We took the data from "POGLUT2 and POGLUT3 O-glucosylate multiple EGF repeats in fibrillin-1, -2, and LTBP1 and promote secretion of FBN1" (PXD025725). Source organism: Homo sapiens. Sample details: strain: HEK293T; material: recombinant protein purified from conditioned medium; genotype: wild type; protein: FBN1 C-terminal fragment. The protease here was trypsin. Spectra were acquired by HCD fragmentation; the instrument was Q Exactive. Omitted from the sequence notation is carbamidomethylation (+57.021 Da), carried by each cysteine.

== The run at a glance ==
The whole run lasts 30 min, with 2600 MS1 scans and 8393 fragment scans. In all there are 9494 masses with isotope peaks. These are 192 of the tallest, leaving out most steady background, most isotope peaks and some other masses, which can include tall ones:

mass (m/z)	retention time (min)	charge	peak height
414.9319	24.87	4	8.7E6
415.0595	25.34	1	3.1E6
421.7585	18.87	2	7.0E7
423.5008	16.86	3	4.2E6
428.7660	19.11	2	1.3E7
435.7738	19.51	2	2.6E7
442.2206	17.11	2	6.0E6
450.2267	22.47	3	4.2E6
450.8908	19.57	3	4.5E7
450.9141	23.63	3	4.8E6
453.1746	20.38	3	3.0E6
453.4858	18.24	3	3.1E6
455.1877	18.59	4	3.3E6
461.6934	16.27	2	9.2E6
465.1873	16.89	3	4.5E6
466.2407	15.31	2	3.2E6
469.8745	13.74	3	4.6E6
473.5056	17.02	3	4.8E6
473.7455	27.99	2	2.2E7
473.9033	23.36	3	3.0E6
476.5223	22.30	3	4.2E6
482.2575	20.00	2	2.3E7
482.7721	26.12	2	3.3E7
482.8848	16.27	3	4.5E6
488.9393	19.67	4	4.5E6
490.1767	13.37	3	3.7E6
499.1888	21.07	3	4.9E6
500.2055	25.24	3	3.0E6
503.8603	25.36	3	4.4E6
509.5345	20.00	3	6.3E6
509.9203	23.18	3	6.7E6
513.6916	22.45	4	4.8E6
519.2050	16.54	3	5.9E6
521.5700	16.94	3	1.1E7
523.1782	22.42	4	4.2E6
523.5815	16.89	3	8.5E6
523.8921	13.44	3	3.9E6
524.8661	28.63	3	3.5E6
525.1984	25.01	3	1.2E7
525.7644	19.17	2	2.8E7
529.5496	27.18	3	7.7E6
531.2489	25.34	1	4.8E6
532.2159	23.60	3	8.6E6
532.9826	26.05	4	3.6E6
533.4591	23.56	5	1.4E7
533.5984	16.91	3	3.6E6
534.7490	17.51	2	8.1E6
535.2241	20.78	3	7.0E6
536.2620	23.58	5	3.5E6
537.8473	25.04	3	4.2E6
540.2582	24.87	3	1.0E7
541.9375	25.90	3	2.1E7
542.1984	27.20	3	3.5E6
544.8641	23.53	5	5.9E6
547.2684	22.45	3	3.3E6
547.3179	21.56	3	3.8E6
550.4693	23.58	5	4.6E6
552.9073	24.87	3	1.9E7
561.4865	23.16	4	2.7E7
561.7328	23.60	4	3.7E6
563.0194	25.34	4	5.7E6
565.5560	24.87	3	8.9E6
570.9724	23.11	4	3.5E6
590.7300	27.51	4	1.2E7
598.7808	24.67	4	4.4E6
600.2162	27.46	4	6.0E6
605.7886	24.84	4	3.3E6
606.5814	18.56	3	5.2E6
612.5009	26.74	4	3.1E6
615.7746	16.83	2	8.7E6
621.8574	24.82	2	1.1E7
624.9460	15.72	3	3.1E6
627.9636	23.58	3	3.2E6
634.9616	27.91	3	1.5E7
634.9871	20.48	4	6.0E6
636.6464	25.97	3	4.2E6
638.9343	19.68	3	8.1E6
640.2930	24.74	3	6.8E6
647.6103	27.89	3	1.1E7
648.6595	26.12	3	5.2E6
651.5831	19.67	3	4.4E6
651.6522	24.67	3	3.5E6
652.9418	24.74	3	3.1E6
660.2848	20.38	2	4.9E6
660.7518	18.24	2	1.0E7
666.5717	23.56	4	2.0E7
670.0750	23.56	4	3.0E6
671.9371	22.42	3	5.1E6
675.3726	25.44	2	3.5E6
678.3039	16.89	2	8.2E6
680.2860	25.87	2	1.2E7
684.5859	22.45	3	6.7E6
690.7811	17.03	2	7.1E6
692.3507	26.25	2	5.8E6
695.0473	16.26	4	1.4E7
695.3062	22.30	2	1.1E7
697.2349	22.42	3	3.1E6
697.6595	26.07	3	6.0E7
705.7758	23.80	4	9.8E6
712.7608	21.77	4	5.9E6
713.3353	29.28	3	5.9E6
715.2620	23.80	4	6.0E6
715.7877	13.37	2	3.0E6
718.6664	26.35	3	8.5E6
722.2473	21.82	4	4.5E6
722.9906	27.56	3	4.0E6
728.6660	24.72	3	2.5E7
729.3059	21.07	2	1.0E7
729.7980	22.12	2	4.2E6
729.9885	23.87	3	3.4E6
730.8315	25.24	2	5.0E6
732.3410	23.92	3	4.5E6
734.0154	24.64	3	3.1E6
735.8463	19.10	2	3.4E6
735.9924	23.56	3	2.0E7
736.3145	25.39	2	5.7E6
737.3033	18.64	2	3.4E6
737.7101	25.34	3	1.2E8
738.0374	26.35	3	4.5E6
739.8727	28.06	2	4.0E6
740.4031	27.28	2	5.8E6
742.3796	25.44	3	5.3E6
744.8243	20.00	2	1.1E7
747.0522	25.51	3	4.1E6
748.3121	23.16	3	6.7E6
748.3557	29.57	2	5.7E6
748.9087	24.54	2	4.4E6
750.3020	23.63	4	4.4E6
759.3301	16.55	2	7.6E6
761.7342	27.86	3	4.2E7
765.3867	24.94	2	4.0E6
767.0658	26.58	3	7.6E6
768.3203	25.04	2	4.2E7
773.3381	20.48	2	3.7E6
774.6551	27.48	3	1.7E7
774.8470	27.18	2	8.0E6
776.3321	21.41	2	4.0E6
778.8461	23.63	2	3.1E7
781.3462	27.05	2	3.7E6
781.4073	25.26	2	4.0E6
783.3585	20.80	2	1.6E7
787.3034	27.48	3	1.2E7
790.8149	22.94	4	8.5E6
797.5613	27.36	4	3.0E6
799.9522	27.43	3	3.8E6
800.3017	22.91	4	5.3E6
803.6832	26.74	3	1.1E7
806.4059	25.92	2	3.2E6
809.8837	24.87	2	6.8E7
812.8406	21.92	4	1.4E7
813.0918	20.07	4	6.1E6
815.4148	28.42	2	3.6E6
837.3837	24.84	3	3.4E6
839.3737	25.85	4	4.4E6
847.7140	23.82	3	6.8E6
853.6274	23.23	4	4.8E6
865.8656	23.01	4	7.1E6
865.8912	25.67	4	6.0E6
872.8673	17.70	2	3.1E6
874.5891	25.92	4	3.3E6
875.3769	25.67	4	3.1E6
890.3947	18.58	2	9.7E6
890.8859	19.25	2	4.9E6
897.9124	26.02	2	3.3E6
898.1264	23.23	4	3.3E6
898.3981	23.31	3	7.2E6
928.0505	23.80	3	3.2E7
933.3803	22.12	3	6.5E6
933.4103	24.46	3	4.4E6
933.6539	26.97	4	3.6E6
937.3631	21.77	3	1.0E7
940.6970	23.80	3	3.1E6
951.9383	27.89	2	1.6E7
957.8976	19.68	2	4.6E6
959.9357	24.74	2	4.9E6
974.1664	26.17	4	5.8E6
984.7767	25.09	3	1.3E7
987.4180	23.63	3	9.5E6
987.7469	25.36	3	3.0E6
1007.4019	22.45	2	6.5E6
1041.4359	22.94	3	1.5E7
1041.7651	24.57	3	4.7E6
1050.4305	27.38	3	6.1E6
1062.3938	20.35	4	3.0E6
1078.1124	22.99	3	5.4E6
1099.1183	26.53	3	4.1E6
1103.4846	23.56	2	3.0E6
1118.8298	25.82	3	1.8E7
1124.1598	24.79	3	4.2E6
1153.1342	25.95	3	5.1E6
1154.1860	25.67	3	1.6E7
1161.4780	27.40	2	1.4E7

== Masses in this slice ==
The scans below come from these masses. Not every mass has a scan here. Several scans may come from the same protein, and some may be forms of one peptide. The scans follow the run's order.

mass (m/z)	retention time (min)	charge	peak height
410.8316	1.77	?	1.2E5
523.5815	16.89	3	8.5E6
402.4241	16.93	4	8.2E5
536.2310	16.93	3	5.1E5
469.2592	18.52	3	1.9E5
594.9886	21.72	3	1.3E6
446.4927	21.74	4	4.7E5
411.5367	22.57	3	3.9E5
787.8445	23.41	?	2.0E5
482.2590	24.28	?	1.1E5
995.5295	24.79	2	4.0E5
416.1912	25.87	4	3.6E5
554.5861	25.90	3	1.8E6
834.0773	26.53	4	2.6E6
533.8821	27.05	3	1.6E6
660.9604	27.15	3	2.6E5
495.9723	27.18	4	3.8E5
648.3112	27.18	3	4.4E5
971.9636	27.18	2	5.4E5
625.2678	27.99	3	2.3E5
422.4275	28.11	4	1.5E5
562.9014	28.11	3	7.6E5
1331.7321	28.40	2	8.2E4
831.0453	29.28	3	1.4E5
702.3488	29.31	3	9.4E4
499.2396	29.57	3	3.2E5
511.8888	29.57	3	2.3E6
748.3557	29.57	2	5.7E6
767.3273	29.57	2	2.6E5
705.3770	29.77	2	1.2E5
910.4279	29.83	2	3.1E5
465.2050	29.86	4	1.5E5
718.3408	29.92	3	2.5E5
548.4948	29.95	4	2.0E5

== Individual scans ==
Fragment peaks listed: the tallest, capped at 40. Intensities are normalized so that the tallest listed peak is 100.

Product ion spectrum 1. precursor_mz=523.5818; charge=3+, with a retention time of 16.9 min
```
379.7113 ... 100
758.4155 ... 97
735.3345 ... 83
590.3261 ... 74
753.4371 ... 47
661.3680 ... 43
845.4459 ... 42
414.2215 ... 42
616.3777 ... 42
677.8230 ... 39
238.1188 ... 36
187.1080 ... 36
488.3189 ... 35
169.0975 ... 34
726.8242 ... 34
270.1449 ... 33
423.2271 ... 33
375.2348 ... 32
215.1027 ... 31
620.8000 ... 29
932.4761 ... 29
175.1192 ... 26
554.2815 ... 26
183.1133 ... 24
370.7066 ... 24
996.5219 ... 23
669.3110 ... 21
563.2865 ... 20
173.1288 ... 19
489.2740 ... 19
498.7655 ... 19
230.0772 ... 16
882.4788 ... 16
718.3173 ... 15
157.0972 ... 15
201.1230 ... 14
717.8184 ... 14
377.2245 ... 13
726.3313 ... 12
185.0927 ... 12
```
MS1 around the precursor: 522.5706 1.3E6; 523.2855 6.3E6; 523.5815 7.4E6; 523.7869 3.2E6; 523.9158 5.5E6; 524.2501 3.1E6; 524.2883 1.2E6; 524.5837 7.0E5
What each peak is:
* 175.1192 = y1 +R
* 375.2348 = y3 +SL
* 488.3189 = y4 +L
* 616.3777 = y5 +Q
* 753.4371 = y6 +H
* 377.2245 = y6^2
* 882.4788 = y7 +E
* 996.5219 = y8 +N
* 498.7655 = y8^2
* 563.2865 = y9^2 +E
* 620.8000 = y10^2 +D
* 677.8230 = y11^2 +N
* 735.3345 = y12^2 +D
* 215.1027 = b2 +VD
* 554.2815 = y9-H2O^2
* 669.3110 = y11-NH3^2
* 726.3313 = y12-H2O^2
* 726.8242 = y12-NH3^2
* 187.1080 = a2
* 230.0772 = int. DN
What it could be:
#1 VDNDENEHQLSLR (0.99)
From: Nucleophosmin (NPM1, P06748)
Likely interfering peptide: LSSPATLNSR [z=2] - b2 201.1230, y5 590.3261, y6 661.3680, y7 758.4155, y8 845.4459, y9 932.4761

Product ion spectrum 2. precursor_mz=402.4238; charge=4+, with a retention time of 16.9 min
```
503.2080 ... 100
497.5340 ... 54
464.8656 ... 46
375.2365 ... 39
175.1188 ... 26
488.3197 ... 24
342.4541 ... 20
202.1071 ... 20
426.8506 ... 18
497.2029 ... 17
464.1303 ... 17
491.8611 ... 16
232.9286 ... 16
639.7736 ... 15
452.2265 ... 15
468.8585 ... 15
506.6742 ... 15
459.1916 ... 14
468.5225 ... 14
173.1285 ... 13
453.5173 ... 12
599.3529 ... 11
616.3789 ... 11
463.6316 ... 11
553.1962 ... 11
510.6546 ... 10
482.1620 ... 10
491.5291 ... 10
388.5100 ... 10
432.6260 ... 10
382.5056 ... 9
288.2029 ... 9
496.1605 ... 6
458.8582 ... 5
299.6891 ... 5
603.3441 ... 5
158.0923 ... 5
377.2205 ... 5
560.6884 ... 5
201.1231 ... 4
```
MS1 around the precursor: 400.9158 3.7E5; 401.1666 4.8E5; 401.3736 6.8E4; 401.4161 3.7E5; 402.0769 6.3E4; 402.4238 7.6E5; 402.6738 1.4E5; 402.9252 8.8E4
Relative to scan 1, this peptide measures about 37.94 Da heavier. The peaks in common include that scan's y1, y3, y4, y5 and y6^2. Shifted by that mass, divided by the ion's charge: that scan's y10^2 to 639.7736.
What each peak is:
* 175.1188 = y1 +R
* 288.2029 = y2 +L
* 375.2365 = y3 +S
* 488.3197 = y4 +L
* 616.3789 = y5 +Q
* 377.2205 = y6^2 +H
* 388.5100 = y9^3 +E(ca)NE
* 639.7736 = y10^2 +D
* 426.8506 = y10^3
* 464.8656 = y11^3 +N
* 503.2080 = y12^3 +D
* 496.1605 = b8^2
* 158.0923 = y1-NH3
* 599.3529 = y5-NH3
* 299.6891 = y5-H2O^2
* 173.1285 = int. LS-CO
* 201.1231 = int. LS
What it could be:
#1 VDNDENEHQLSLR and a calcium ion in place of two protons (+37.947 Da), position not fixed by the fragments (0.90)
From: Nucleophosmin (NPM1, P06748)

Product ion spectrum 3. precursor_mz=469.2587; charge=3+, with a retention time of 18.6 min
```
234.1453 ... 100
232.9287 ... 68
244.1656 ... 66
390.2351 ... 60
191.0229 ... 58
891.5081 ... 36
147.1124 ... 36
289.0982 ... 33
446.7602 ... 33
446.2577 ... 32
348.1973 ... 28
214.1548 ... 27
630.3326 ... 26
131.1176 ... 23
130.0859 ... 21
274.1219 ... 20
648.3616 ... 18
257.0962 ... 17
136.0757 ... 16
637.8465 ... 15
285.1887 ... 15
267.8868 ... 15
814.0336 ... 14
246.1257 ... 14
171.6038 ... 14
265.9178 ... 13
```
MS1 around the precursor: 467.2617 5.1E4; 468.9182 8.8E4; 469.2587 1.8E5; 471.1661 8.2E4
What each peak is:
* 147.1124 = y1 +K
* 244.1656 = y2 +P
* 348.1973 = y7^2
* 891.5081 = y9 +PV
* 446.2577 = y9^2
* 274.1219 = b2 +LC
* 630.3326 = b12^2
* 130.0859 = y1-NH3
* 637.8465 = y12-H2O^2
* 246.1257 = a2
* 446.7602 = y9^2 13C
What it could be:
#1 LCQIPVHGASVPK (0.90)
From: Latent-transforming growth factor beta-binding protein 1 (LTBP1, Q14766)

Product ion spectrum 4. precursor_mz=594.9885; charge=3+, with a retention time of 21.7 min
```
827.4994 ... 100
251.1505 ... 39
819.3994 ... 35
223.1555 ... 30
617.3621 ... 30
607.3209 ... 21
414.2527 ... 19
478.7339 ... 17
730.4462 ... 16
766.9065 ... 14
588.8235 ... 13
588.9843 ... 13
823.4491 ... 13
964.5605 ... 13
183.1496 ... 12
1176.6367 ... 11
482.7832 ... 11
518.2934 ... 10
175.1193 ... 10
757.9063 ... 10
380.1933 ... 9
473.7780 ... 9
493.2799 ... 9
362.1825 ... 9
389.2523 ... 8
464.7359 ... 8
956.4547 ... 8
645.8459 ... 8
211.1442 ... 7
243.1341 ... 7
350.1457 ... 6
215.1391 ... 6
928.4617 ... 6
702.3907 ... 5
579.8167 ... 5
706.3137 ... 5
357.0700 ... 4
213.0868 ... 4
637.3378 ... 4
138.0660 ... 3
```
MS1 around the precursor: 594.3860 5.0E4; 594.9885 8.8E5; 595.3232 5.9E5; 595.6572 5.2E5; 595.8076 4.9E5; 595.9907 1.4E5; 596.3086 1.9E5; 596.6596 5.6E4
What each peak is:
* 175.1193 = y1 +R
* 389.2523 = y3 +TL
* 518.2934 = y4 +E
* 617.3621 = y5 +V
* 730.4462 = y6 +I
* 827.4994 = y7 +P
* 414.2527 = y7^2
* 964.5605 = y8 +H
* 482.7832 = y8^2
* 1176.6367 = y10 +PD
* 588.8235 = y10^2
* 645.8459 = y11^2 +N
* 702.3907 = y12^2 +I
* 766.9065 = y13^2 +E
* 823.4491 = y14^2 +L
* 251.1505 = b2 +HL
* 380.1933 = b3 +E
* 493.2799 = b4 +I
* 607.3209 = b5 +N
* 819.3994 = b7 +PD
* 956.4547 = b8 +H
* 478.7339 = b8^2
* 473.7780 = y8-H2O^2
* 579.8167 = y10-H2O^2
* 757.9063 = y13-H2O^2
* 362.1825 = b3-H2O
* 223.1555 = a2
* 928.4617 = a8
* 588.9843 = prec-H2O^3
* 183.1496 = int. PI-CO
* 211.1442 = int. PI
* 213.0868 = int. PD
* 215.1391 = int. TL
* 243.1341 = int. LE
* 350.1457 = int. PDH
What it could be:
#1 HLEINPDHPIVETLR (0.99)
From: Heat shock protein HSP 90-beta (HSP90AB1, P08238)

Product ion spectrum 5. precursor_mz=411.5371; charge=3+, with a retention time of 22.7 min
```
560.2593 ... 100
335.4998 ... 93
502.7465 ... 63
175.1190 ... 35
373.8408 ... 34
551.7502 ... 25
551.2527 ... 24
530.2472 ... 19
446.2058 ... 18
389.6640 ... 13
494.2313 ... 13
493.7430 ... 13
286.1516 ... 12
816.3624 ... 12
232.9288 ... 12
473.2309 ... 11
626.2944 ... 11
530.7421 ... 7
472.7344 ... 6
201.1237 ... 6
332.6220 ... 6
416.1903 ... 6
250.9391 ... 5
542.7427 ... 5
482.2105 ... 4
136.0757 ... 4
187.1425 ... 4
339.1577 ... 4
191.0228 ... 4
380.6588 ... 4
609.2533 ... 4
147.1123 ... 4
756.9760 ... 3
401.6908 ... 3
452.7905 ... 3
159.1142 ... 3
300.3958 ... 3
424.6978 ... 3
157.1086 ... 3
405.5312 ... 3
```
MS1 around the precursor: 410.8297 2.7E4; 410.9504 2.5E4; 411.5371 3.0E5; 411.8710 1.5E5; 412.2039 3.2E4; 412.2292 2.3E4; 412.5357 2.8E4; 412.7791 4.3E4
What each peak is:
* 175.1190 = y1 +R
* 389.6640 = y6^2
* 446.2058 = y7^2 +I
* 502.7465 = y8^2 +I
* 335.4998 = y8^3
* 560.2593 = y9^2 +D
* 373.8408 = y9^3
* 157.1086 = y1-H2O
* 332.6220 = y5-NH3^2
* 380.6588 = y6-H2O^2
* 493.7430 = y8-H2O^2
* 494.2313 = y8-NH3^2
* 551.2527 = y9-H2O^2
* 551.7502 = y9-NH3^2
* 201.1237 = a2
* 405.5312 = prec-H2O^3
What it could be:
#1 IDIIPNPQER and a calcium ion in place of two protons (+37.947 Da), position not fixed by the fragments (0.90)
From: Heat shock protein HSP 90-beta (HSP90AB1, P08238) (or a close relative)

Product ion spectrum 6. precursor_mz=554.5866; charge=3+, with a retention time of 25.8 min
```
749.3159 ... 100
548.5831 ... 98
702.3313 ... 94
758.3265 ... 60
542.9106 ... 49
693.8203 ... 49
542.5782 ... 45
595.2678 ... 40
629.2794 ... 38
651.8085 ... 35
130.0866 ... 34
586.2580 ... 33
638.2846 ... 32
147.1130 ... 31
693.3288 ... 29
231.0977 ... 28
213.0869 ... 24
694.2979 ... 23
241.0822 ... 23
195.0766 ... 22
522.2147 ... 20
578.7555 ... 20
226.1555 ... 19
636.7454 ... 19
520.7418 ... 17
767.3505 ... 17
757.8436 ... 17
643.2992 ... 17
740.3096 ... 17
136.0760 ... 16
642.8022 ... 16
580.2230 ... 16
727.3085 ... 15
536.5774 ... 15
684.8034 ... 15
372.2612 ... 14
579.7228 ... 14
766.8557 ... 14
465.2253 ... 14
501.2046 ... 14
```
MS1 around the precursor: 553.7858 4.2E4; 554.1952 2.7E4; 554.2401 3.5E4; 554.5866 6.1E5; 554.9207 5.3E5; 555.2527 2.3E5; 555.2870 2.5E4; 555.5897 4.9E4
What each peak is:
* 147.1130 = y1 +K
* 372.2612 = y3 +PK
* 595.2678 = y9^2
* 651.8085 = y10^2 +L
* 702.3313 = y11^2 +T
* 766.8557 = y12^2 +E
* 758.3265 = b12^2
* 130.0866 = y1-NH3
* 520.7418 = y8-H2O^2
* 642.8022 = y10-H2O^2
* 643.2992 = y10-NH3^2
* 693.3288 = y11-H2O^2
* 693.8203 = y11-NH3^2
* 757.8436 = y12-H2O^2
* 241.0822 = b2-H2O
* 586.2580 = b5-H2O
* 749.3159 = b12-H2O^2
* 231.0977 = a2
* 548.5831 = prec-H2O^3
* 226.1555 = int. PK
* 136.0760 = Imm-Y
* 767.3505 = y12^2 13C
What it could be:
#1 EETLMEYLENPKK, carrying a calcium ion in place of two protons (+37.947 Da) at an undetermined site (0.90)
From: Cytochrome c (CYCS, P00004, Equus caballus), a common contaminant

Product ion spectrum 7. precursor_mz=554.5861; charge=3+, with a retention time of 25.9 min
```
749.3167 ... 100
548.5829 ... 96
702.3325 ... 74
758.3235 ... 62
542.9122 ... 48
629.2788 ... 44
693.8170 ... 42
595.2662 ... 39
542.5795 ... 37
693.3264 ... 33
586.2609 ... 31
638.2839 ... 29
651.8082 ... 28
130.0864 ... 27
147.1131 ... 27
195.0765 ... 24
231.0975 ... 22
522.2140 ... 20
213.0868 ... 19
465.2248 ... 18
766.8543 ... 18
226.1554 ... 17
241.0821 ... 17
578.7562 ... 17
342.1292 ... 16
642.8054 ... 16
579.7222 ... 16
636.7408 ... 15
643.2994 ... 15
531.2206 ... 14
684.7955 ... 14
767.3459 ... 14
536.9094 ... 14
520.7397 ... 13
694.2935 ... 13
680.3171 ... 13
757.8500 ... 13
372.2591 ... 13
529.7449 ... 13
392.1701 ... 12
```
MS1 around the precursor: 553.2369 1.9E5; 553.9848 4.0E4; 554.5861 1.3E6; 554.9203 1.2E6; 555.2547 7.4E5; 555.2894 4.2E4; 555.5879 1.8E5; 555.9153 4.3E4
Same precursor as scan 6 and at about the same time. Recurring here: scan 6's b12^2, y1, y3, y9^2, y10^2, y11^2 and y12^2.
What each peak is:
* 147.1131 = y1 +K
* 372.2591 = y3 +PK
* 529.7449 = y8^2
* 595.2662 = y9^2 +M
* 651.8082 = y10^2 +L
* 702.3325 = y11^2 +T
* 766.8543 = y12^2 +E
* 758.3235 = b12^2
* 130.0864 = y1-NH3
* 520.7397 = y8-H2O^2
* 642.8054 = y10-H2O^2
* 643.2994 = y10-NH3^2
* 693.3264 = y11-H2O^2
* 693.8170 = y11-NH3^2
* 757.8500 = y12-H2O^2
* 241.0821 = b2-H2O
* 342.1292 = b3-H2O
* 586.2609 = b5-H2O
* 749.3167 = b12-H2O^2
* 231.0975 = a2
* 548.5829 = prec-H2O^3
* 226.1554 = int. PK
What it could be:
#1 EETLMEYLENPKK plus a calcium ion in place of two protons (+37.947 Da), site not determined (0.90)
From: Cytochrome c (CYCS, P00004, Equus caballus), a common contaminant

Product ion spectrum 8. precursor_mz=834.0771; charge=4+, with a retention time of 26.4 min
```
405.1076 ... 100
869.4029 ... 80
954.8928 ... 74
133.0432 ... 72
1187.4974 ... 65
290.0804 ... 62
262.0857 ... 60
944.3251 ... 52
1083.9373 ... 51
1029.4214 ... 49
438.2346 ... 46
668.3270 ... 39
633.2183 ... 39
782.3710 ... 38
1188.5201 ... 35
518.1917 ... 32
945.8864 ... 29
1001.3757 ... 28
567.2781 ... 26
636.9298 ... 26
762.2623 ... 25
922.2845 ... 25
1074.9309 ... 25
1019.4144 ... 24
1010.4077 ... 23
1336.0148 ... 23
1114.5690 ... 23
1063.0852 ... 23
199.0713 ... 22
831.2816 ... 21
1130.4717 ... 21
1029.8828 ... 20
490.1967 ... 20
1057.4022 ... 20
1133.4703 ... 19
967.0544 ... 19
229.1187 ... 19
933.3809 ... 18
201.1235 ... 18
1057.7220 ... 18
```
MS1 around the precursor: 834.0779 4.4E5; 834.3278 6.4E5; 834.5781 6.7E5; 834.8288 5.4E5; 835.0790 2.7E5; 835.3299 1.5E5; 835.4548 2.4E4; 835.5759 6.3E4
What each peak is:
* 290.0804 = b2 +CE
* 405.1076 = b3 +D
* 518.1917 = b4 +I
* 633.2183 = b5 +D
* 762.2623 = b6 +E
* 922.2845 = b7 +C
* 133.0432 = a1
* 262.0857 = a2
* 490.1967 = a4
What it could be:
#1 CEDIDECLNPSTCPDEQCVNSPGSYQCV (0.60)
#2 something else (0.40)
From: Latent-transforming growth factor beta-binding protein 1 (LTBP1, Q14766), if the peptide is right

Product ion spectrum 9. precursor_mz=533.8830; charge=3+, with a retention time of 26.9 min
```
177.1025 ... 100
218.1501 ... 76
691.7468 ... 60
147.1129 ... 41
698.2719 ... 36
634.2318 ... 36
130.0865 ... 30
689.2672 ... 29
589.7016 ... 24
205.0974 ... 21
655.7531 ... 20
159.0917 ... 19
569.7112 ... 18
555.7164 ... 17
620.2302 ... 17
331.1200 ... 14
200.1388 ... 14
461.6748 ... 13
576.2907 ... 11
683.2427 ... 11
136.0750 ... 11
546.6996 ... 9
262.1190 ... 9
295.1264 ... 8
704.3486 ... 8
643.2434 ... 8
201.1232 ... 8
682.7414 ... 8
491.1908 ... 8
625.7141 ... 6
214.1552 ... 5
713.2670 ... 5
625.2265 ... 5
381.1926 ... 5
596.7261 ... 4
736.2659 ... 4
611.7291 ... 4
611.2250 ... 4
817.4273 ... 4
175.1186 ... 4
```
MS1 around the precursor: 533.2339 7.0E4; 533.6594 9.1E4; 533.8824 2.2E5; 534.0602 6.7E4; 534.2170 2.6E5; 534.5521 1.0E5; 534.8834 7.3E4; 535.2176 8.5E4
What each peak is:
* 147.1129 = y1 +K
* 218.1501 = y2 +A
* 546.6996 = y9^2
* 698.2719 = y12^2 +GFV
* 205.0974 = b2 +GF
* 262.1190 = b3 +G
* 130.0865 = y1-NH3
* 200.1388 = y2-H2O
* 201.1232 = y2-NH3
* 689.2672 = y12-H2O^2
* 177.1025 = a2
What it could be:
#1 GFGFVDFNSEEDAK and a potassium ion in place of a proton (+37.956 Da), position not fixed by the fragments (0.40)
#2 something else (0.60)
From: Nucleolin (NCL, P19338), if the peptide is right

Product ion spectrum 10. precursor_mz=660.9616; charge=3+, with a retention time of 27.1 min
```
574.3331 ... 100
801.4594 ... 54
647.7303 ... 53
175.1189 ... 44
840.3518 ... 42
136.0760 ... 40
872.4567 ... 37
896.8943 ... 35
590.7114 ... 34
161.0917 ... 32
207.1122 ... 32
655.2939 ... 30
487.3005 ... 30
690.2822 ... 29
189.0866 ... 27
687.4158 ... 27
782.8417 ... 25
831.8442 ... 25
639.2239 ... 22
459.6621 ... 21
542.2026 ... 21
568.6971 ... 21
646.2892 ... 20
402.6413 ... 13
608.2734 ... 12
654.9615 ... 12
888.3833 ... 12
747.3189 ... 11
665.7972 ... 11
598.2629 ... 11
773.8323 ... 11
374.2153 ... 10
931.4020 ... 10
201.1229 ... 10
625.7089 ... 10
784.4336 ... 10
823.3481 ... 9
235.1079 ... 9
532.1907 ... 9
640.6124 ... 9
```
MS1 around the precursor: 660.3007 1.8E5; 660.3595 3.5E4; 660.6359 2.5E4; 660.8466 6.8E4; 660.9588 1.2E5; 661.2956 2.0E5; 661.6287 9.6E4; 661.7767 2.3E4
What each peak is:
* 175.1189 = y1 +R
* 374.2153 = y3 +AQ
* 487.3005 = y4 +L
* 574.3331 = y5 +S
* 687.4158 = y6 +I
* 801.4594 = y7 +N
* 665.7972 = y11^2
* 747.3189 = y12^2 +Y
* 782.8417 = y13^2 +A
* 840.3518 = y14^2 +D
* 896.8943 = y15^2 +I
* 189.0866 = b2 +TS
* 784.4336 = y7-NH3
* 773.8323 = y13-H2O^2
* 831.8442 = y14-NH3^2
* 888.3833 = y15-NH3^2
* 931.4020 = y16-H2O^2
* 161.0917 = a2
* 654.9615 = prec-H2O^3
* 655.2939 = prec-NH3^3
* 201.1229 = int. SI
* 207.1122 = int. AY-CO
* 235.1079 = int. AY
* 136.0760 = Imm-Y
What it could be:
#1 TSIDAYDNFDNISLAQR plus a potassium ion in place of a proton (+37.956 Da), site not determined (0.90)
From: Clathrin heavy chain 1 (CLTC, Q00610)

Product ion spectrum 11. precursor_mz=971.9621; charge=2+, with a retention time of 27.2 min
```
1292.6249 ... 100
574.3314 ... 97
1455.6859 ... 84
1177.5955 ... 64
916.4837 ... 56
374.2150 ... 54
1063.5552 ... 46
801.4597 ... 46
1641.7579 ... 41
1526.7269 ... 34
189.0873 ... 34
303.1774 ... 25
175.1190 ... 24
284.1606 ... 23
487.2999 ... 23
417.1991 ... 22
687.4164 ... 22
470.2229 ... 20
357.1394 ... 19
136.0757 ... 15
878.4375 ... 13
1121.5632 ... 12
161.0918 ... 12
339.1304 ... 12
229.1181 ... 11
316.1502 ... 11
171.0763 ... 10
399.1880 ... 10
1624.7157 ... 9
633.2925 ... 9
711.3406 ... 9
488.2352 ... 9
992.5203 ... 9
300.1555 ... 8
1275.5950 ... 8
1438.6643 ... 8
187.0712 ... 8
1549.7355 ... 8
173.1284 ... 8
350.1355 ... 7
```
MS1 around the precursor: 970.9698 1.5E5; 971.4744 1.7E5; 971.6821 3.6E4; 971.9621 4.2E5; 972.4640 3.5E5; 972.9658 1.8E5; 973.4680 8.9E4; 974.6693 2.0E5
Against scan 10, this peptide measures about 37.95 Da lighter. The peaks in common include scan 10's b2, y1, y3, y4, y5, y6 and y7.
What each peak is:
* 175.1190 = y1 +R
* 303.1774 = y2 +Q
* 374.2150 = y3 +A
* 487.2999 = y4 +L
* 574.3314 = y5 +S
* 687.4164 = y6 +I
* 801.4597 = y7 +N
* 916.4837 = y8 +D
* 1063.5552 = y9 +F
* 1177.5955 = y10 +N
* 1292.6249 = y11 +D
* 1455.6859 = y12 +Y
* 1526.7269 = y13 +A
* 1641.7579 = y14 +D
* 189.0873 = b2 +TS
* 417.1991 = b4 +ID
* 488.2352 = b5 +A
* 1275.5950 = y11-NH3
* 1438.6643 = y12-NH3
* 1624.7157 = y14-NH3
* 171.0763 = b2-H2O
* 284.1606 = b3-H2O
* 399.1880 = b4-H2O
* 470.2229 = b5-H2O
* 633.2925 = b6-H2O
* 161.0918 = a2
* 187.0712 = int. DA
* 229.1181 = int. ID
* 300.1555 = int. IDA
* 316.1502 = int. SID
* 350.1355 = int. DAY
* 136.0757 = Imm-Y
What it could be:
#1 TSIDAYDNFDNISLAQR (0.99)
From: Clathrin heavy chain 1 (CLTC, Q00610)

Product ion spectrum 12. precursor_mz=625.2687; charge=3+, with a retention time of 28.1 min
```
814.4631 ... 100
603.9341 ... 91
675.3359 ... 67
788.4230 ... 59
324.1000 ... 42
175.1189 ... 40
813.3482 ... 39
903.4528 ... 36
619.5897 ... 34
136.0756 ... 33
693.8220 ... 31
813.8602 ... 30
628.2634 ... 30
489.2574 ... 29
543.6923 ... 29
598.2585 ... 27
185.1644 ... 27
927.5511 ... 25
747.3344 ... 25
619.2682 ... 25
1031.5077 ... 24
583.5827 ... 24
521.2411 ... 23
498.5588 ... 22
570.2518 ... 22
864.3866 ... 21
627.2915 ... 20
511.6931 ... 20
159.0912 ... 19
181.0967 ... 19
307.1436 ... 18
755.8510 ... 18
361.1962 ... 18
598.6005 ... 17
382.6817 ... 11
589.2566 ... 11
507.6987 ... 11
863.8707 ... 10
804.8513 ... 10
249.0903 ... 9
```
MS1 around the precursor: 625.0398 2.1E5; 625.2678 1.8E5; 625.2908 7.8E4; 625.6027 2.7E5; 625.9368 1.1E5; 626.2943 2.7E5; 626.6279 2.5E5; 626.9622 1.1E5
What each peak is:
* 175.1189 = y1 +R
* 361.1962 = y2 +W
* 489.2574 = y3 +Q
* 675.3359 = y4 +W
* 788.4230 = y5 +L
* 903.4528 = y6 +D
* 1031.5077 = y7 +Q
* 755.8510 = y11^2
* 813.3482 = y12^2 +D
* 863.8707 = y13^2 +T
* 249.0903 = b2 +M(ox)T
* 747.3344 = y11-NH3^2
* 804.8513 = y12-NH3^2
* 603.9341 = prec-CH4SO^3
* 619.2682 = prec-H2O^3
* 619.5897 = prec-NH3^3
* 159.0912 = Imm-W
What it could be:
#1 M(ox)TDQEAIQDLWQWR plus a calcium ion in place of two protons (+37.947 Da), site not determined (0.90)
From: Nucleophosmin (NPM1, P06748)

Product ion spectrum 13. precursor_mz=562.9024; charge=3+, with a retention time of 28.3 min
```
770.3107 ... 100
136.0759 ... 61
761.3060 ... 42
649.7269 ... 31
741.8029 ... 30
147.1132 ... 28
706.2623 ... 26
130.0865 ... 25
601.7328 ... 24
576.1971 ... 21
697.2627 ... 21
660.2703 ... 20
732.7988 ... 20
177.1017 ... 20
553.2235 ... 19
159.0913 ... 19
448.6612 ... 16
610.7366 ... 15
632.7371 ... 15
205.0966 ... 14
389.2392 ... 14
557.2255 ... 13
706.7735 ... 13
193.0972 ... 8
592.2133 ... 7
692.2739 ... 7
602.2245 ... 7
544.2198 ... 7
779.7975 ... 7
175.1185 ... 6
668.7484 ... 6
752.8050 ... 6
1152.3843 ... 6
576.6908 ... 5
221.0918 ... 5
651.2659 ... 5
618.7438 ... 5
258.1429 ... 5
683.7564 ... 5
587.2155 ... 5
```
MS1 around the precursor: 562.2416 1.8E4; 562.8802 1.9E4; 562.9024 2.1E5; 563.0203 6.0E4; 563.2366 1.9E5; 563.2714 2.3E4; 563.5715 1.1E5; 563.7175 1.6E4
What each peak is:
* 147.1132 = y1 +K
* 389.2392 = y3 +LE
* 553.2235 = y9^2
* 610.7366 = y10^2 +D
* 660.2703 = y11^2 +V
* 741.8029 = y12^2 +Y
* 770.3107 = y13^2 +G
* 205.0966 = b2 +FG
* 130.0865 = y1-NH3
* 258.1429 = y2-H2O
* 544.2198 = y9-H2O^2
* 601.7328 = y10-H2O^2
* 602.2245 = y10-NH3^2
* 651.2659 = y11-H2O^2
* 732.7988 = y12-H2O^2
* 761.3060 = y13-H2O^2
* 177.1017 = a2
* 557.2255 = prec-NH3^3
* 193.0972 = int. GY-CO
* 221.0918 = int. GY
* 136.0759 = Imm-Y
What it could be:
#1 FGYVDFESAEDLEK with a potassium ion in place of a proton (+37.956 Da); the site is not settled (0.90)
From: Nucleolin (NCL, P19338)

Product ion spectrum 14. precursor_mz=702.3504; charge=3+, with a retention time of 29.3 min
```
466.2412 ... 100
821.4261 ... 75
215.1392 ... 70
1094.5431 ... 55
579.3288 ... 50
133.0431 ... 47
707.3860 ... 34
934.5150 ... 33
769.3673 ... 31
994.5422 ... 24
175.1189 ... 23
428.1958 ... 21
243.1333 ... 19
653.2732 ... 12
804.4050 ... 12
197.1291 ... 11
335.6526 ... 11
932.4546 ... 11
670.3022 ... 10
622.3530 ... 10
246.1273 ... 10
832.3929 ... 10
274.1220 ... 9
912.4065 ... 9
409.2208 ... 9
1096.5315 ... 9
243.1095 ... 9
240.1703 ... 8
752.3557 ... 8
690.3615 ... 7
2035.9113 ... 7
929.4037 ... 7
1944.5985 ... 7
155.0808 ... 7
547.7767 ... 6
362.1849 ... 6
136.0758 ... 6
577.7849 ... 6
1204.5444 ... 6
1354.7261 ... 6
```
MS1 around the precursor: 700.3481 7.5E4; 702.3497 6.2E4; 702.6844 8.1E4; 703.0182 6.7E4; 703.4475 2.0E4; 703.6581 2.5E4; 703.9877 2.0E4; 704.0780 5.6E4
What each peak is:
* 175.1189 = y1 +R
* 409.2208 = y3 +SF
* 466.2412 = y4 +G
* 579.3288 = y5 +I
* 707.3860 = y6 +Q
* 821.4261 = y7 +N
* 934.5150 = y8 +I
* 1094.5431 = y9 +C
* 547.7767 = y9^2
* 243.1333 = b2 +EI
* 690.3615 = y6-NH3
* 804.4050 = y7-NH3
* 215.1392 = a2
* 155.0808 = int. PG
* 243.1095 = int. NQ
* 246.1273 = int. IC-CO
* 274.1220 = int. IC
* 428.1958 = int. PGIC
* 133.0431 = Imm-C(cam)
What it could be:
#1 EIPGICANGVCINQIGSFR (0.99)
From: Fibrillin-2 (FBN2, P35556)

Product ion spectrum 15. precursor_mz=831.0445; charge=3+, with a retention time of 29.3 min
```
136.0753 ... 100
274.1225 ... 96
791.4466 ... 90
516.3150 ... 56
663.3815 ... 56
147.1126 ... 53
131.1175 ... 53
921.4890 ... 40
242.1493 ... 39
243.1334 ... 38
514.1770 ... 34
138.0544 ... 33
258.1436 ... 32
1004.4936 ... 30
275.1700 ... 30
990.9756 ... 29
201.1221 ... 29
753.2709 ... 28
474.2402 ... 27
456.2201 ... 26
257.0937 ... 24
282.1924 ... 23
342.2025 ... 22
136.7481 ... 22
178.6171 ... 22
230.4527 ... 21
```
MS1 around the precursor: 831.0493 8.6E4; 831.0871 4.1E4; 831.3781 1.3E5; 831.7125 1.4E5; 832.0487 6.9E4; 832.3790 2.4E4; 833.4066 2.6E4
What each peak is:
* 147.1126 = y1 +K
* 275.1700 = y2 +Q
* 516.3150 = y5 +GAL
* 663.3815 = y6 +F
* 791.4466 = y8 +GA
* 274.1225 = b2 +LC
* 474.2402 = b4 +SL
* 258.1436 = y2-NH3
* 456.2201 = b4-H2O
* 201.1221 = int. SL
* 242.1493 = int. LQ
* 342.2025 = int. LLD
* 136.0753 = Imm-Y
What it could be:
#1 LCSLLDSEDYNTCEGAFGALQK (0.90)
From: Transportin-1 (TNPO1, Q92973)

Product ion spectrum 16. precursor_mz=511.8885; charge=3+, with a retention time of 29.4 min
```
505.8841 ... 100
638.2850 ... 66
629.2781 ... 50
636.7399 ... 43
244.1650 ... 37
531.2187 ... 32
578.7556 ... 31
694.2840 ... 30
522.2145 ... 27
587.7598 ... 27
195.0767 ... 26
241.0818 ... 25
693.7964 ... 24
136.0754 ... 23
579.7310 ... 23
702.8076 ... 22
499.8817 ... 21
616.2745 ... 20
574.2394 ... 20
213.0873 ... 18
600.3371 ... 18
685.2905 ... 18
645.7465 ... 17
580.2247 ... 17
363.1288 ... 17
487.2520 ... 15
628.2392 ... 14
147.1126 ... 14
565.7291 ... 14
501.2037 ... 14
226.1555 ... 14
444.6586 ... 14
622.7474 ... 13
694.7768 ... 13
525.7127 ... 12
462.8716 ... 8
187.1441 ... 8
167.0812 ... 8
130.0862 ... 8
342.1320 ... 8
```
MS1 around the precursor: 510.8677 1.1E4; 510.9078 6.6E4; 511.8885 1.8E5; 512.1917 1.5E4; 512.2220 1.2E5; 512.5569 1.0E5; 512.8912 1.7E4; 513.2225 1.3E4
Compared with scan 7, the neutral mass is about 128.09 Da lighter. The peaks in common include scan 7's y1. Shifted by that mass, divided by the ion's charge: that scan's y3 to 244.1650 (y2 here), y9^2 to 531.2187 (y8^2 here), y10^2 to 587.7598 (y9^2 here), y11^2 to 638.2850 (y10^2 here), y12^2 to 702.8076 (y11^2 here).
What each peak is:
* 147.1126 = y1 +K
* 244.1650 = y2 +P
* 487.2520 = y4 +EN
* 600.3371 = y5 +L
* 531.2187 = y8^2 +ME(k)Y
* 587.7598 = y9^2 +L
* 638.2850 = y10^2 +T
* 702.8076 = y11^2 +E
* 130.0862 = y1-NH3
* 226.1555 = y2-H2O
* 522.2145 = y8-H2O^2
* 578.7556 = y9-H2O^2
* 629.2781 = y10-H2O^2
* 693.7964 = y11-H2O^2
* 694.2840 = y11-NH3^2
* 241.0818 = b2-H2O
* 342.1320 = b3-H2O
* 505.8841 = prec-H2O^3
* 136.0754 = Imm-Y
What it could be:
#1 EETLMEYLENPK + a potassium ion in place of a proton (+37.956 Da) (site open) (0.90)
From: Cytochrome c (CYCS, P00004, Equus caballus), a common contaminant

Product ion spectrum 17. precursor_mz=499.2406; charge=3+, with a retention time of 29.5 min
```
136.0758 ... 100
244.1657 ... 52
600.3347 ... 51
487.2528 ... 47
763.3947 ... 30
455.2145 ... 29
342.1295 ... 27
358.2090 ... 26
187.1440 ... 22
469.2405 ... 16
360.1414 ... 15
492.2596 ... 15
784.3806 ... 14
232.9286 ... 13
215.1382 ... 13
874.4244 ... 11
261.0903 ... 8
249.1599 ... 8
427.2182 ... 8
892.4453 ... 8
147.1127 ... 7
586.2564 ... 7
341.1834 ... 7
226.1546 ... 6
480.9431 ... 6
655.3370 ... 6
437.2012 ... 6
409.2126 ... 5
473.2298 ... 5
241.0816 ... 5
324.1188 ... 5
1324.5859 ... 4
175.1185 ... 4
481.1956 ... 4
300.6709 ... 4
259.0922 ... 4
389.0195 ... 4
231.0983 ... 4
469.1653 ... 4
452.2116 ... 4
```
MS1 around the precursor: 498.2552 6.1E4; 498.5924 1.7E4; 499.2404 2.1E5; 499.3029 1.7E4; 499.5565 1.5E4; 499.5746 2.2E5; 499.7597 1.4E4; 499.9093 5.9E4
Against scan 16, this peptide measures about 37.94 Da lighter. Recurring here: that scan's y1, y2, y4 and y5.
What each peak is:
* 147.1127 = y1 +K
* 244.1657 = y2 +P
* 358.2090 = y3 +N
* 487.2528 = y4 +E
* 600.3347 = y5 +L
* 300.6709 = y5^2
* 763.3947 = y6 +Y
* 892.4453 = y7 +E
* 259.0922 = b2 +EE
* 360.1414 = b3 +T
* 473.2298 = b4 +L
* 226.1546 = y2-H2O
* 341.1834 = y3-NH3
* 469.2405 = y4-H2O
* 874.4244 = y7-H2O
* 241.0816 = b2-H2O
* 342.1295 = b3-H2O
* 455.2145 = b4-H2O
* 586.2564 = b5-H2O
* 231.0983 = a2
* 187.1440 = int. TL-CO
* 215.1382 = int. TL
* 261.0903 = int. ME
* 136.0758 = Imm-Y
What it could be:
#1 EETLMEYLENPK (0.99)
From: Cytochrome c (CYCS, P00004, Equus caballus), a common contaminant

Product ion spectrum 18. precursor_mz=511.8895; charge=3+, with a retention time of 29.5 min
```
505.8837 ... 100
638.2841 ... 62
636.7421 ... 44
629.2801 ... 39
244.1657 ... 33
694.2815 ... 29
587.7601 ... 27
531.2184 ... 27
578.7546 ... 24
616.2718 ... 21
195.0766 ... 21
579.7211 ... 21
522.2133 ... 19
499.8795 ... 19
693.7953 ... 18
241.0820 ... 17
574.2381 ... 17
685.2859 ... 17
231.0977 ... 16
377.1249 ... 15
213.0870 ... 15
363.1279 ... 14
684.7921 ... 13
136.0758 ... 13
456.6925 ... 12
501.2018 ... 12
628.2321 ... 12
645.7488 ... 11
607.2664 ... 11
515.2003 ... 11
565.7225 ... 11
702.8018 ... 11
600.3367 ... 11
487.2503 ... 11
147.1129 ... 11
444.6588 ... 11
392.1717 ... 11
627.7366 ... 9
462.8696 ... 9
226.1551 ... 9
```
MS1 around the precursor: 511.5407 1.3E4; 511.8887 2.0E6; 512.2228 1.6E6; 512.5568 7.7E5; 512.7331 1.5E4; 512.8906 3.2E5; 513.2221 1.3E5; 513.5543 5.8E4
The same precursor as scan 16 and at about the same time. Shared peaks include that scan's y1, y2, y4, y5, y8^2, y9^2, y10^2 and y11^2.
What each peak is:
* 147.1129 = y1 +K
* 244.1657 = y2 +P
* 487.2503 = y4 +EN
* 600.3367 = y5 +L
* 531.2184 = y8^2 +ME(k)Y
* 587.7601 = y9^2 +L
* 638.2841 = y10^2 +T
* 702.8018 = y11^2 +E
* 226.1551 = y2-H2O
* 456.6925 = y7-H2O^2
* 522.2133 = y8-H2O^2
* 578.7546 = y9-H2O^2
* 629.2801 = y10-H2O^2
* 693.7953 = y11-H2O^2
* 241.0820 = b2-H2O
* 231.0977 = a2
* 505.8837 = prec-H2O^3
* 136.0758 = Imm-Y
What it could be:
#1 EETLMEYLENPK with a potassium ion in place of a proton (+37.956 Da); the site is not settled (0.90)
From: Cytochrome c (CYCS, P00004, Equus caballus), a common contaminant

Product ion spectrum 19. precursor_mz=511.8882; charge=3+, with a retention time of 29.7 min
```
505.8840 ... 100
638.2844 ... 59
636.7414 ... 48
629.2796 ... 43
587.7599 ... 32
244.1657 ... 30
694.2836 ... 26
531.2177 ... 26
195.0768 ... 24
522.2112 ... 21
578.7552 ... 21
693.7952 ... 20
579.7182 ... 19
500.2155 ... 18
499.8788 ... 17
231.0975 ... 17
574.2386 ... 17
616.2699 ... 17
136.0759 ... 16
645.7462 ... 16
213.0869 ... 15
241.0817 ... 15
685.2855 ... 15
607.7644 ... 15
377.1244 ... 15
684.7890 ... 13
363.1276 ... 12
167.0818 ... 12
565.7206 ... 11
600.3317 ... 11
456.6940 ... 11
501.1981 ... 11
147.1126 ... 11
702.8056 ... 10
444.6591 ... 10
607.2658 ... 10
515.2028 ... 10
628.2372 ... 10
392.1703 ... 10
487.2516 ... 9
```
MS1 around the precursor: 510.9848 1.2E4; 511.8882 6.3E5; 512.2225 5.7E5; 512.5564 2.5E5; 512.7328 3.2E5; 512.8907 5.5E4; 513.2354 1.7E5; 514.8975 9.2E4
Relative to scan 17, the neutral mass is about 37.94 Da heavier. The peaks in common include that scan's y1, y2, y4 and y5.
What each peak is:
* 147.1126 = y1 +K
* 244.1657 = y2 +P
* 487.2516 = y4 +EN
* 600.3317 = y5 +L
* 531.2177 = y8^2 +ME(ca)Y
* 587.7599 = y9^2 +L
* 638.2844 = y10^2 +T
* 702.8056 = y11^2 +E
* 456.6940 = y7-H2O^2
* 522.2112 = y8-H2O^2
* 578.7552 = y9-H2O^2
* 629.2796 = y10-H2O^2
* 693.7952 = y11-H2O^2
* 241.0817 = b2-H2O
* 231.0975 = a2
* 505.8840 = prec-H2O^3
* 136.0759 = Imm-Y
What it could be:
#1 EETLMEYLENPK and a calcium ion in place of two protons (+37.947 Da), position not fixed by the fragments (0.90)
From: Cytochrome c (CYCS, P00004, Equus caballus), a common contaminant

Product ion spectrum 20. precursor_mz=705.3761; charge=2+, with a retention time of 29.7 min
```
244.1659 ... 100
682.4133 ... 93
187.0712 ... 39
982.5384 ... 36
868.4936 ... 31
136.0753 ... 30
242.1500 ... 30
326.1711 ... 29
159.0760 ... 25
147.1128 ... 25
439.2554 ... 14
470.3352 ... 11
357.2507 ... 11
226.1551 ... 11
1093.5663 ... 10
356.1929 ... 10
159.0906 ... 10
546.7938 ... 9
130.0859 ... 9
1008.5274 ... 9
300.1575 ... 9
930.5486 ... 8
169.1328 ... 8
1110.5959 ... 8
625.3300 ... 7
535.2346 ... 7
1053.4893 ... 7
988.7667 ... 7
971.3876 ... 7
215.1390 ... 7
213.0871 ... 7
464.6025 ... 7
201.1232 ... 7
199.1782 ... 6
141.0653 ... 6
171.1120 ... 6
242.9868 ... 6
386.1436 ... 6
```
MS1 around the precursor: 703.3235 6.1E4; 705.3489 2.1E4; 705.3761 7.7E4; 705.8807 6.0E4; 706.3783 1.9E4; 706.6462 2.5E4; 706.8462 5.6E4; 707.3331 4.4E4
What each peak is:
* 147.1128 = y1 +K
* 244.1659 = y2 +P
* 357.2507 = y3 +L
* 470.3352 = y4 +L
* 682.4133 = y6 +PD
* 868.4936 = y7 +W
* 982.5384 = y8 +N
* 1110.5959 = y9 +Q
* 187.0712 = b2 +GE
* 300.1575 = b3 +L
* 130.0859 = y1-NH3
* 226.1551 = y2-H2O
* 1093.5663 = y9-NH3
* 546.7938 = y9-H2O^2
* 159.0760 = a2
* 213.0871 = int. PD
* 242.1500 = int. LQ
* 326.1711 = int. PDL
* 356.1929 = int. LQN
* 439.2554 = int. PDLL
* 159.0906 = Imm-W
What it could be:
#1 GELQNWPDLLPK (0.99)
From: Transportin-1 (TNPO1, Q92973)

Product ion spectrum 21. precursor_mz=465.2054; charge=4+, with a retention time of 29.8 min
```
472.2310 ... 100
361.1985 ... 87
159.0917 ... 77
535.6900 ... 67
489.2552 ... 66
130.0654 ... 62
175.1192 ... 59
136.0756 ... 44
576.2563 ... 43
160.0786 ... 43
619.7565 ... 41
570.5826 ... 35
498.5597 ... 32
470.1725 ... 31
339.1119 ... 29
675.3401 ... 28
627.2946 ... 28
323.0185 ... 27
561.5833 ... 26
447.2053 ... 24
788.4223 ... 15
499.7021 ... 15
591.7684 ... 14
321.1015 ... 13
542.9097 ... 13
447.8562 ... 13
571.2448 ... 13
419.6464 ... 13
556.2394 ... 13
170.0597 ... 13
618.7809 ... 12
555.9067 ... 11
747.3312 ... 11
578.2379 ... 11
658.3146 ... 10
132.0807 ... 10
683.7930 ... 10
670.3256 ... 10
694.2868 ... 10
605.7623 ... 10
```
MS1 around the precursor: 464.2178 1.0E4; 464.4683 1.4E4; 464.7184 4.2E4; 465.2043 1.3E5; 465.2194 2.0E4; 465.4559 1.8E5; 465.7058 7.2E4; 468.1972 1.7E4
Compared with scan 12, the neutral mass is about 15.99 Da lighter. The peaks in common include scan 12's y1, y2, y3, y4 and y5.
What each peak is:
* 175.1192 = y1 +R
* 361.1985 = y2 +W
* 489.2552 = y3 +Q
* 675.3401 = y4 +W
* 788.4223 = y5 +L
* 591.7684 = y8^2 +IQD(k)
* 627.2946 = y9^2 +A
* 472.2310 = y3-NH3
* 658.3146 = y4-NH3
* 618.7809 = y9-NH3^2
* 747.3312 = y11-NH3^2
* 159.0917 = Imm-W
What it could be:
#1 MTDQEAIQDLWQWR and a potassium ion in place of a proton (+37.956 Da), position not fixed by the fragments (0.90)
From: Nucleophosmin (NPM1, P06748)

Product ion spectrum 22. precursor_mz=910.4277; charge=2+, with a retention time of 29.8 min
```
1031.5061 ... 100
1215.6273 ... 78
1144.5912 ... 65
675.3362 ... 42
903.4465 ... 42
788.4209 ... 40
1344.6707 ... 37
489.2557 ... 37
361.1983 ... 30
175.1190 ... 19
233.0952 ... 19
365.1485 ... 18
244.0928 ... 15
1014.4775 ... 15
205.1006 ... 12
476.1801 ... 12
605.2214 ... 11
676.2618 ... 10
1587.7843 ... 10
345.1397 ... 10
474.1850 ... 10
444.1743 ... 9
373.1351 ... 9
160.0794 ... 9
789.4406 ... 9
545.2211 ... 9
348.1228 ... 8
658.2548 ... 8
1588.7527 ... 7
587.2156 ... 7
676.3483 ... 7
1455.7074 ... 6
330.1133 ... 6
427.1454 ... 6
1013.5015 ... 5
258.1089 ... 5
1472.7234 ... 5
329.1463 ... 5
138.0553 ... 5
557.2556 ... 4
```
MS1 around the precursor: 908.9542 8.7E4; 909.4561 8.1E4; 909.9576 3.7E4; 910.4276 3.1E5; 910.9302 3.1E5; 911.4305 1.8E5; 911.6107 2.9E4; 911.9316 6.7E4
Compared with scan 21, the neutral mass is about 37.95 Da lighter. The peaks in common include that scan's y1, y2, y3, y4 and y5.
What each peak is:
* 175.1190 = y1 +R
* 361.1983 = y2 +W
* 489.2557 = y3 +Q
* 675.3362 = y4 +W
* 788.4209 = y5 +L
* 903.4465 = y6 +D
* 1031.5061 = y7 +Q
* 1144.5912 = y8 +I
* 1215.6273 = y9 +A
* 1344.6707 = y10 +E
* 1472.7234 = y11 +Q
* 233.0952 = b2 +MT
* 348.1228 = b3 +D
* 476.1801 = b4 +Q
* 605.2214 = b5 +E
* 676.2618 = b6 +A
* 1013.5015 = y7-H2O
* 1014.4775 = y7-NH3
* 1455.7074 = y11-NH3
* 330.1133 = b3-H2O
* 587.2156 = b5-H2O
* 658.2548 = b6-H2O
* 205.1006 = a2
* 244.0928 = int. DQ
* 258.1089 = int. QE
* 329.1463 = int. QEA
* 345.1397 = int. TDQ
* 373.1351 = int. DQE
* 444.1743 = int. DQEA
* 474.1850 = int. TDQE
What it could be:
#1 MTDQEAIQDLWQWR (0.99)
From: Nucleophosmin (NPM1, P06748)

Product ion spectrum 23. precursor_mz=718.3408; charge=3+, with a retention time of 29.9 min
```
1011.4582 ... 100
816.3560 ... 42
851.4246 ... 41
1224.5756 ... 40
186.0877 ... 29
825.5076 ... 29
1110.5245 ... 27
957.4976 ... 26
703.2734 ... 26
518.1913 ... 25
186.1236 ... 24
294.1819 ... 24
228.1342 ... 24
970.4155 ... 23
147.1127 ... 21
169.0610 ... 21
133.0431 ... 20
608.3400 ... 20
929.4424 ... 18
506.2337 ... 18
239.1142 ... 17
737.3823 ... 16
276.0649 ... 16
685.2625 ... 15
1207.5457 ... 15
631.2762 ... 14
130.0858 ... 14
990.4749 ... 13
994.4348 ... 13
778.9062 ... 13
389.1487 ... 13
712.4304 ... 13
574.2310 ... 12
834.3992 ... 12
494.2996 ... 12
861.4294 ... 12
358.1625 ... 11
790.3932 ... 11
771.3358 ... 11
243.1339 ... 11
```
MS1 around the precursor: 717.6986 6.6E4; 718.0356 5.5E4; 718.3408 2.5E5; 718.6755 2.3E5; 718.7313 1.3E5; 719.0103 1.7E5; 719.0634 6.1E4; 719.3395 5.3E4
What each peak is:
* 147.1127 = y1 +K
* 294.1819 = y2 +F
* 494.2996 = y4 +SL
* 608.3400 = y5 +N
* 737.3823 = y6 +E
* 851.4246 = y7 +N
* 1011.4582 = y8 +C
* 506.2337 = y8^2
* 1110.5245 = y9 +V
* 1224.5756 = y10 +N
* 790.3932 = y13^2 +ELI
* 186.0877 = b2 +GQ
* 574.2310 = b5 +CDL
* 703.2734 = b6 +E
* 816.3560 = b7 +L
* 929.4424 = b8 +I
* 130.0858 = y1-NH3
* 834.3992 = y7-NH3
* 994.4348 = y8-NH3
* 1207.5457 = y10-NH3
* 169.0610 = b2-NH3
* 685.2625 = b6-H2O
* 228.1342 = int. IN
* 243.1339 = int. LE
* 276.0649 = int. CD
* 358.1625 = int. DLE
* 389.1487 = int. CDL
* 518.1913 = int. CDLE
* 133.0431 = Imm-C(cam)
What it could be:
#1 GQCDLELINVCNENSLFK (0.99)
From: Clathrin heavy chain 1 (CLTC, Q00610)
Likely interfering peptide: KLELDILPLQEANAELSEK [z=3] - b6 712.4304, b7 825.5076, y8 861.4294, y9 990.4749

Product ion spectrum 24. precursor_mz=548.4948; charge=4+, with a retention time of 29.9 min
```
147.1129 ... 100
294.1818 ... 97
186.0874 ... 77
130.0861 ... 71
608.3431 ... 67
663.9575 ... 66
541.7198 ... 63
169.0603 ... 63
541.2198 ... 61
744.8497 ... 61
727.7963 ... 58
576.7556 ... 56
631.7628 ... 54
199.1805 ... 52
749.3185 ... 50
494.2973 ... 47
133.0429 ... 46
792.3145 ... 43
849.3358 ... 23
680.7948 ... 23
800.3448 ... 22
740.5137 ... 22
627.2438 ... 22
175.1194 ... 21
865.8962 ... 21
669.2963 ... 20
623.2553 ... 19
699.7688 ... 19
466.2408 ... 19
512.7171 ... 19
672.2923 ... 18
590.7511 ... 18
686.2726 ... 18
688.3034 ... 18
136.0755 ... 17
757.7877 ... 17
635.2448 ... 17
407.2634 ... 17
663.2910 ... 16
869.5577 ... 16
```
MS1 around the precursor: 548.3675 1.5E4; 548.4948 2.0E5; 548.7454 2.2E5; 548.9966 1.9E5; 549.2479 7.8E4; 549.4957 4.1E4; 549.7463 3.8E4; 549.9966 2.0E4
Relative to scan 23, the neutral mass is about 37.95 Da heavier. Shared peaks include scan 23's b2, y1, y2, y4 and y5.
What each peak is:
* 147.1129 = y1 +K
* 294.1818 = y2 +F
* 407.2634 = y3 +L
* 494.2973 = y4 +S
* 608.3431 = y5 +N
* 631.7628 = y10^2
* 688.3034 = y11^2 +I
* 744.8497 = y12^2 +L
* 865.8962 = y14^2 +LE
* 186.0874 = b2 +GQ
* 130.0861 = y1-NH3
* 623.2553 = y10-NH3^2
* 169.0603 = b2-NH3
* 133.0429 = Imm-C(cam)
What it could be:
#1 GQCDLELINVCNENSLFK, carrying a potassium ion in place of a proton (+37.956 Da) at an undetermined site (0.90)
From: Clathrin heavy chain 1 (CLTC, Q00610)

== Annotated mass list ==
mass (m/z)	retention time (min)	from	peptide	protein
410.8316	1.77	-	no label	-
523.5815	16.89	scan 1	VDNDENEHQLSLR	NPM1
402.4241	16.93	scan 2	VDNDENEHQLSLR + a calcium ion in place of two protons (+37.947 Da) (site open)	NPM1
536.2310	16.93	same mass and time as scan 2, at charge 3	VDNDENEHQLSLR with a calcium ion in place of two protons (+37.947 Da) (unlocalised)	NPM1
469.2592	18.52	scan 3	LCQIPVHGASVPK	LTBP1
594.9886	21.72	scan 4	HLEINPDHPIVETLR	HSP90AB1
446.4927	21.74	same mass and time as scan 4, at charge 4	HLEINPDHPIVETLR	HSP90AB1
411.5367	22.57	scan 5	IDIIPNPQER with a calcium ion in place of two protons (+37.947 Da); the site is not settled	HSP90AB1 (or a close relative)
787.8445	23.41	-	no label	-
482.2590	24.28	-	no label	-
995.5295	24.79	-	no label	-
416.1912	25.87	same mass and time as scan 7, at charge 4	EETLMEYLENPKK with a calcium ion in place of two protons (+37.947 Da) (unlocalised)	CYCS of Equus caballus, a contaminant
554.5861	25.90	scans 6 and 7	EETLMEYLENPKK with a calcium ion in place of two protons (+37.947 Da); the site is not settled	CYCS of Equus caballus, a contaminant
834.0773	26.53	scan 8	CEDIDECLNPSTCPDEQCVNSPGSYQCV (uncertain)	LTBP1, if the peptide is right
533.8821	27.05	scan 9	GFGFVDFNSEEDAK plus a potassium ion in place of a proton (+37.956 Da), site not determined (only a guess)	NCL, if the peptide is right
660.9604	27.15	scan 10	TSIDAYDNFDNISLAQR plus a potassium ion in place of a proton (+37.956 Da), site not determined	CLTC
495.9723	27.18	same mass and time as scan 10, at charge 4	TSIDAYDNFDNISLAQR with a potassium ion in place of a proton (+37.956 Da) (unlocalised)	CLTC
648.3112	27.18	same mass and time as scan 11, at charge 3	TSIDAYDNFDNISLAQR	CLTC
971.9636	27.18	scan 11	TSIDAYDNFDNISLAQR	CLTC
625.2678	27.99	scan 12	M(ox)TDQEAIQDLWQWR and a calcium ion in place of two protons (+37.947 Da), position not fixed by the fragments	NPM1
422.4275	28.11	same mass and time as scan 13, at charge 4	FGYVDFESAEDLEK + a potassium ion in place of a proton (+37.956 Da) (site open)	NCL
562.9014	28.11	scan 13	FGYVDFESAEDLEK and a potassium ion in place of a proton (+37.956 Da), position not fixed by the fragments	NCL
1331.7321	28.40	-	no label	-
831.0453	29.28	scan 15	LCSLLDSEDYNTCEGAFGALQK	TNPO1
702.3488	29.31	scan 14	EIPGICANGVCINQIGSFR	FBN2
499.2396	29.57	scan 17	EETLMEYLENPK	CYCS of Equus caballus, a contaminant
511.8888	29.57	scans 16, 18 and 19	EETLMEYLENPK with a calcium ion in place of two protons (+37.947 Da); the site is not settled	CYCS of Equus caballus, a contaminant
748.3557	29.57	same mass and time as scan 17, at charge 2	EETLMEYLENPK	CYCS of Equus caballus, a contaminant
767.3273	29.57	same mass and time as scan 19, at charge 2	EETLMEYLENPK and a calcium ion in place of two protons (+37.947 Da), position not fixed by the fragments	CYCS of Equus caballus, a contaminant
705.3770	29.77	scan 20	GELQNWPDLLPK	TNPO1
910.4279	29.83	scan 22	MTDQEAIQDLWQWR	NPM1
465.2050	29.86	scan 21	MTDQEAIQDLWQWR plus a potassium ion in place of a proton (+37.956 Da), site not determined	NPM1
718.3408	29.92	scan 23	GQCDLELINVCNENSLFK	CLTC
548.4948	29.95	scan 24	GQCDLELINVCNENSLFK plus a potassium ion in place of a proton (+37.956 Da), site not determined	CLTC

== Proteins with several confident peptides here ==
- Scans 1, 2, 12, 21 and 22: 2 peptides of Nucleophosmin (NPM1, P06748). These scans cover residues 33-45 and 278-291 of its 294 residues.
- Scans 4 and 5: 2 peptides of Heat shock protein HSP 90-beta (HSP90AB1, P08238). These scans cover residues 73-82 and 625-639 of its 724 residues. 1 of the peptides could also come from a close relative.
- Scans 6, 7, 16, 17, 18 and 19: 2 peptides of Cytochrome c (CYCS, P00004, Equus caballus), a common contaminant. These scans cover residues 62-74 of its 105 residues.
- Scans 10, 11, 23 and 24: 2 peptides of Clathrin heavy chain 1 (CLTC, Q00610). These scans cover residues 924-941 and 1482-1498 of its 1675 residues.
- Scans 15 and 20: 2 peptides of Transportin-1 (TNPO1, Q92973). These scans cover residues 129-162 of its 898 residues.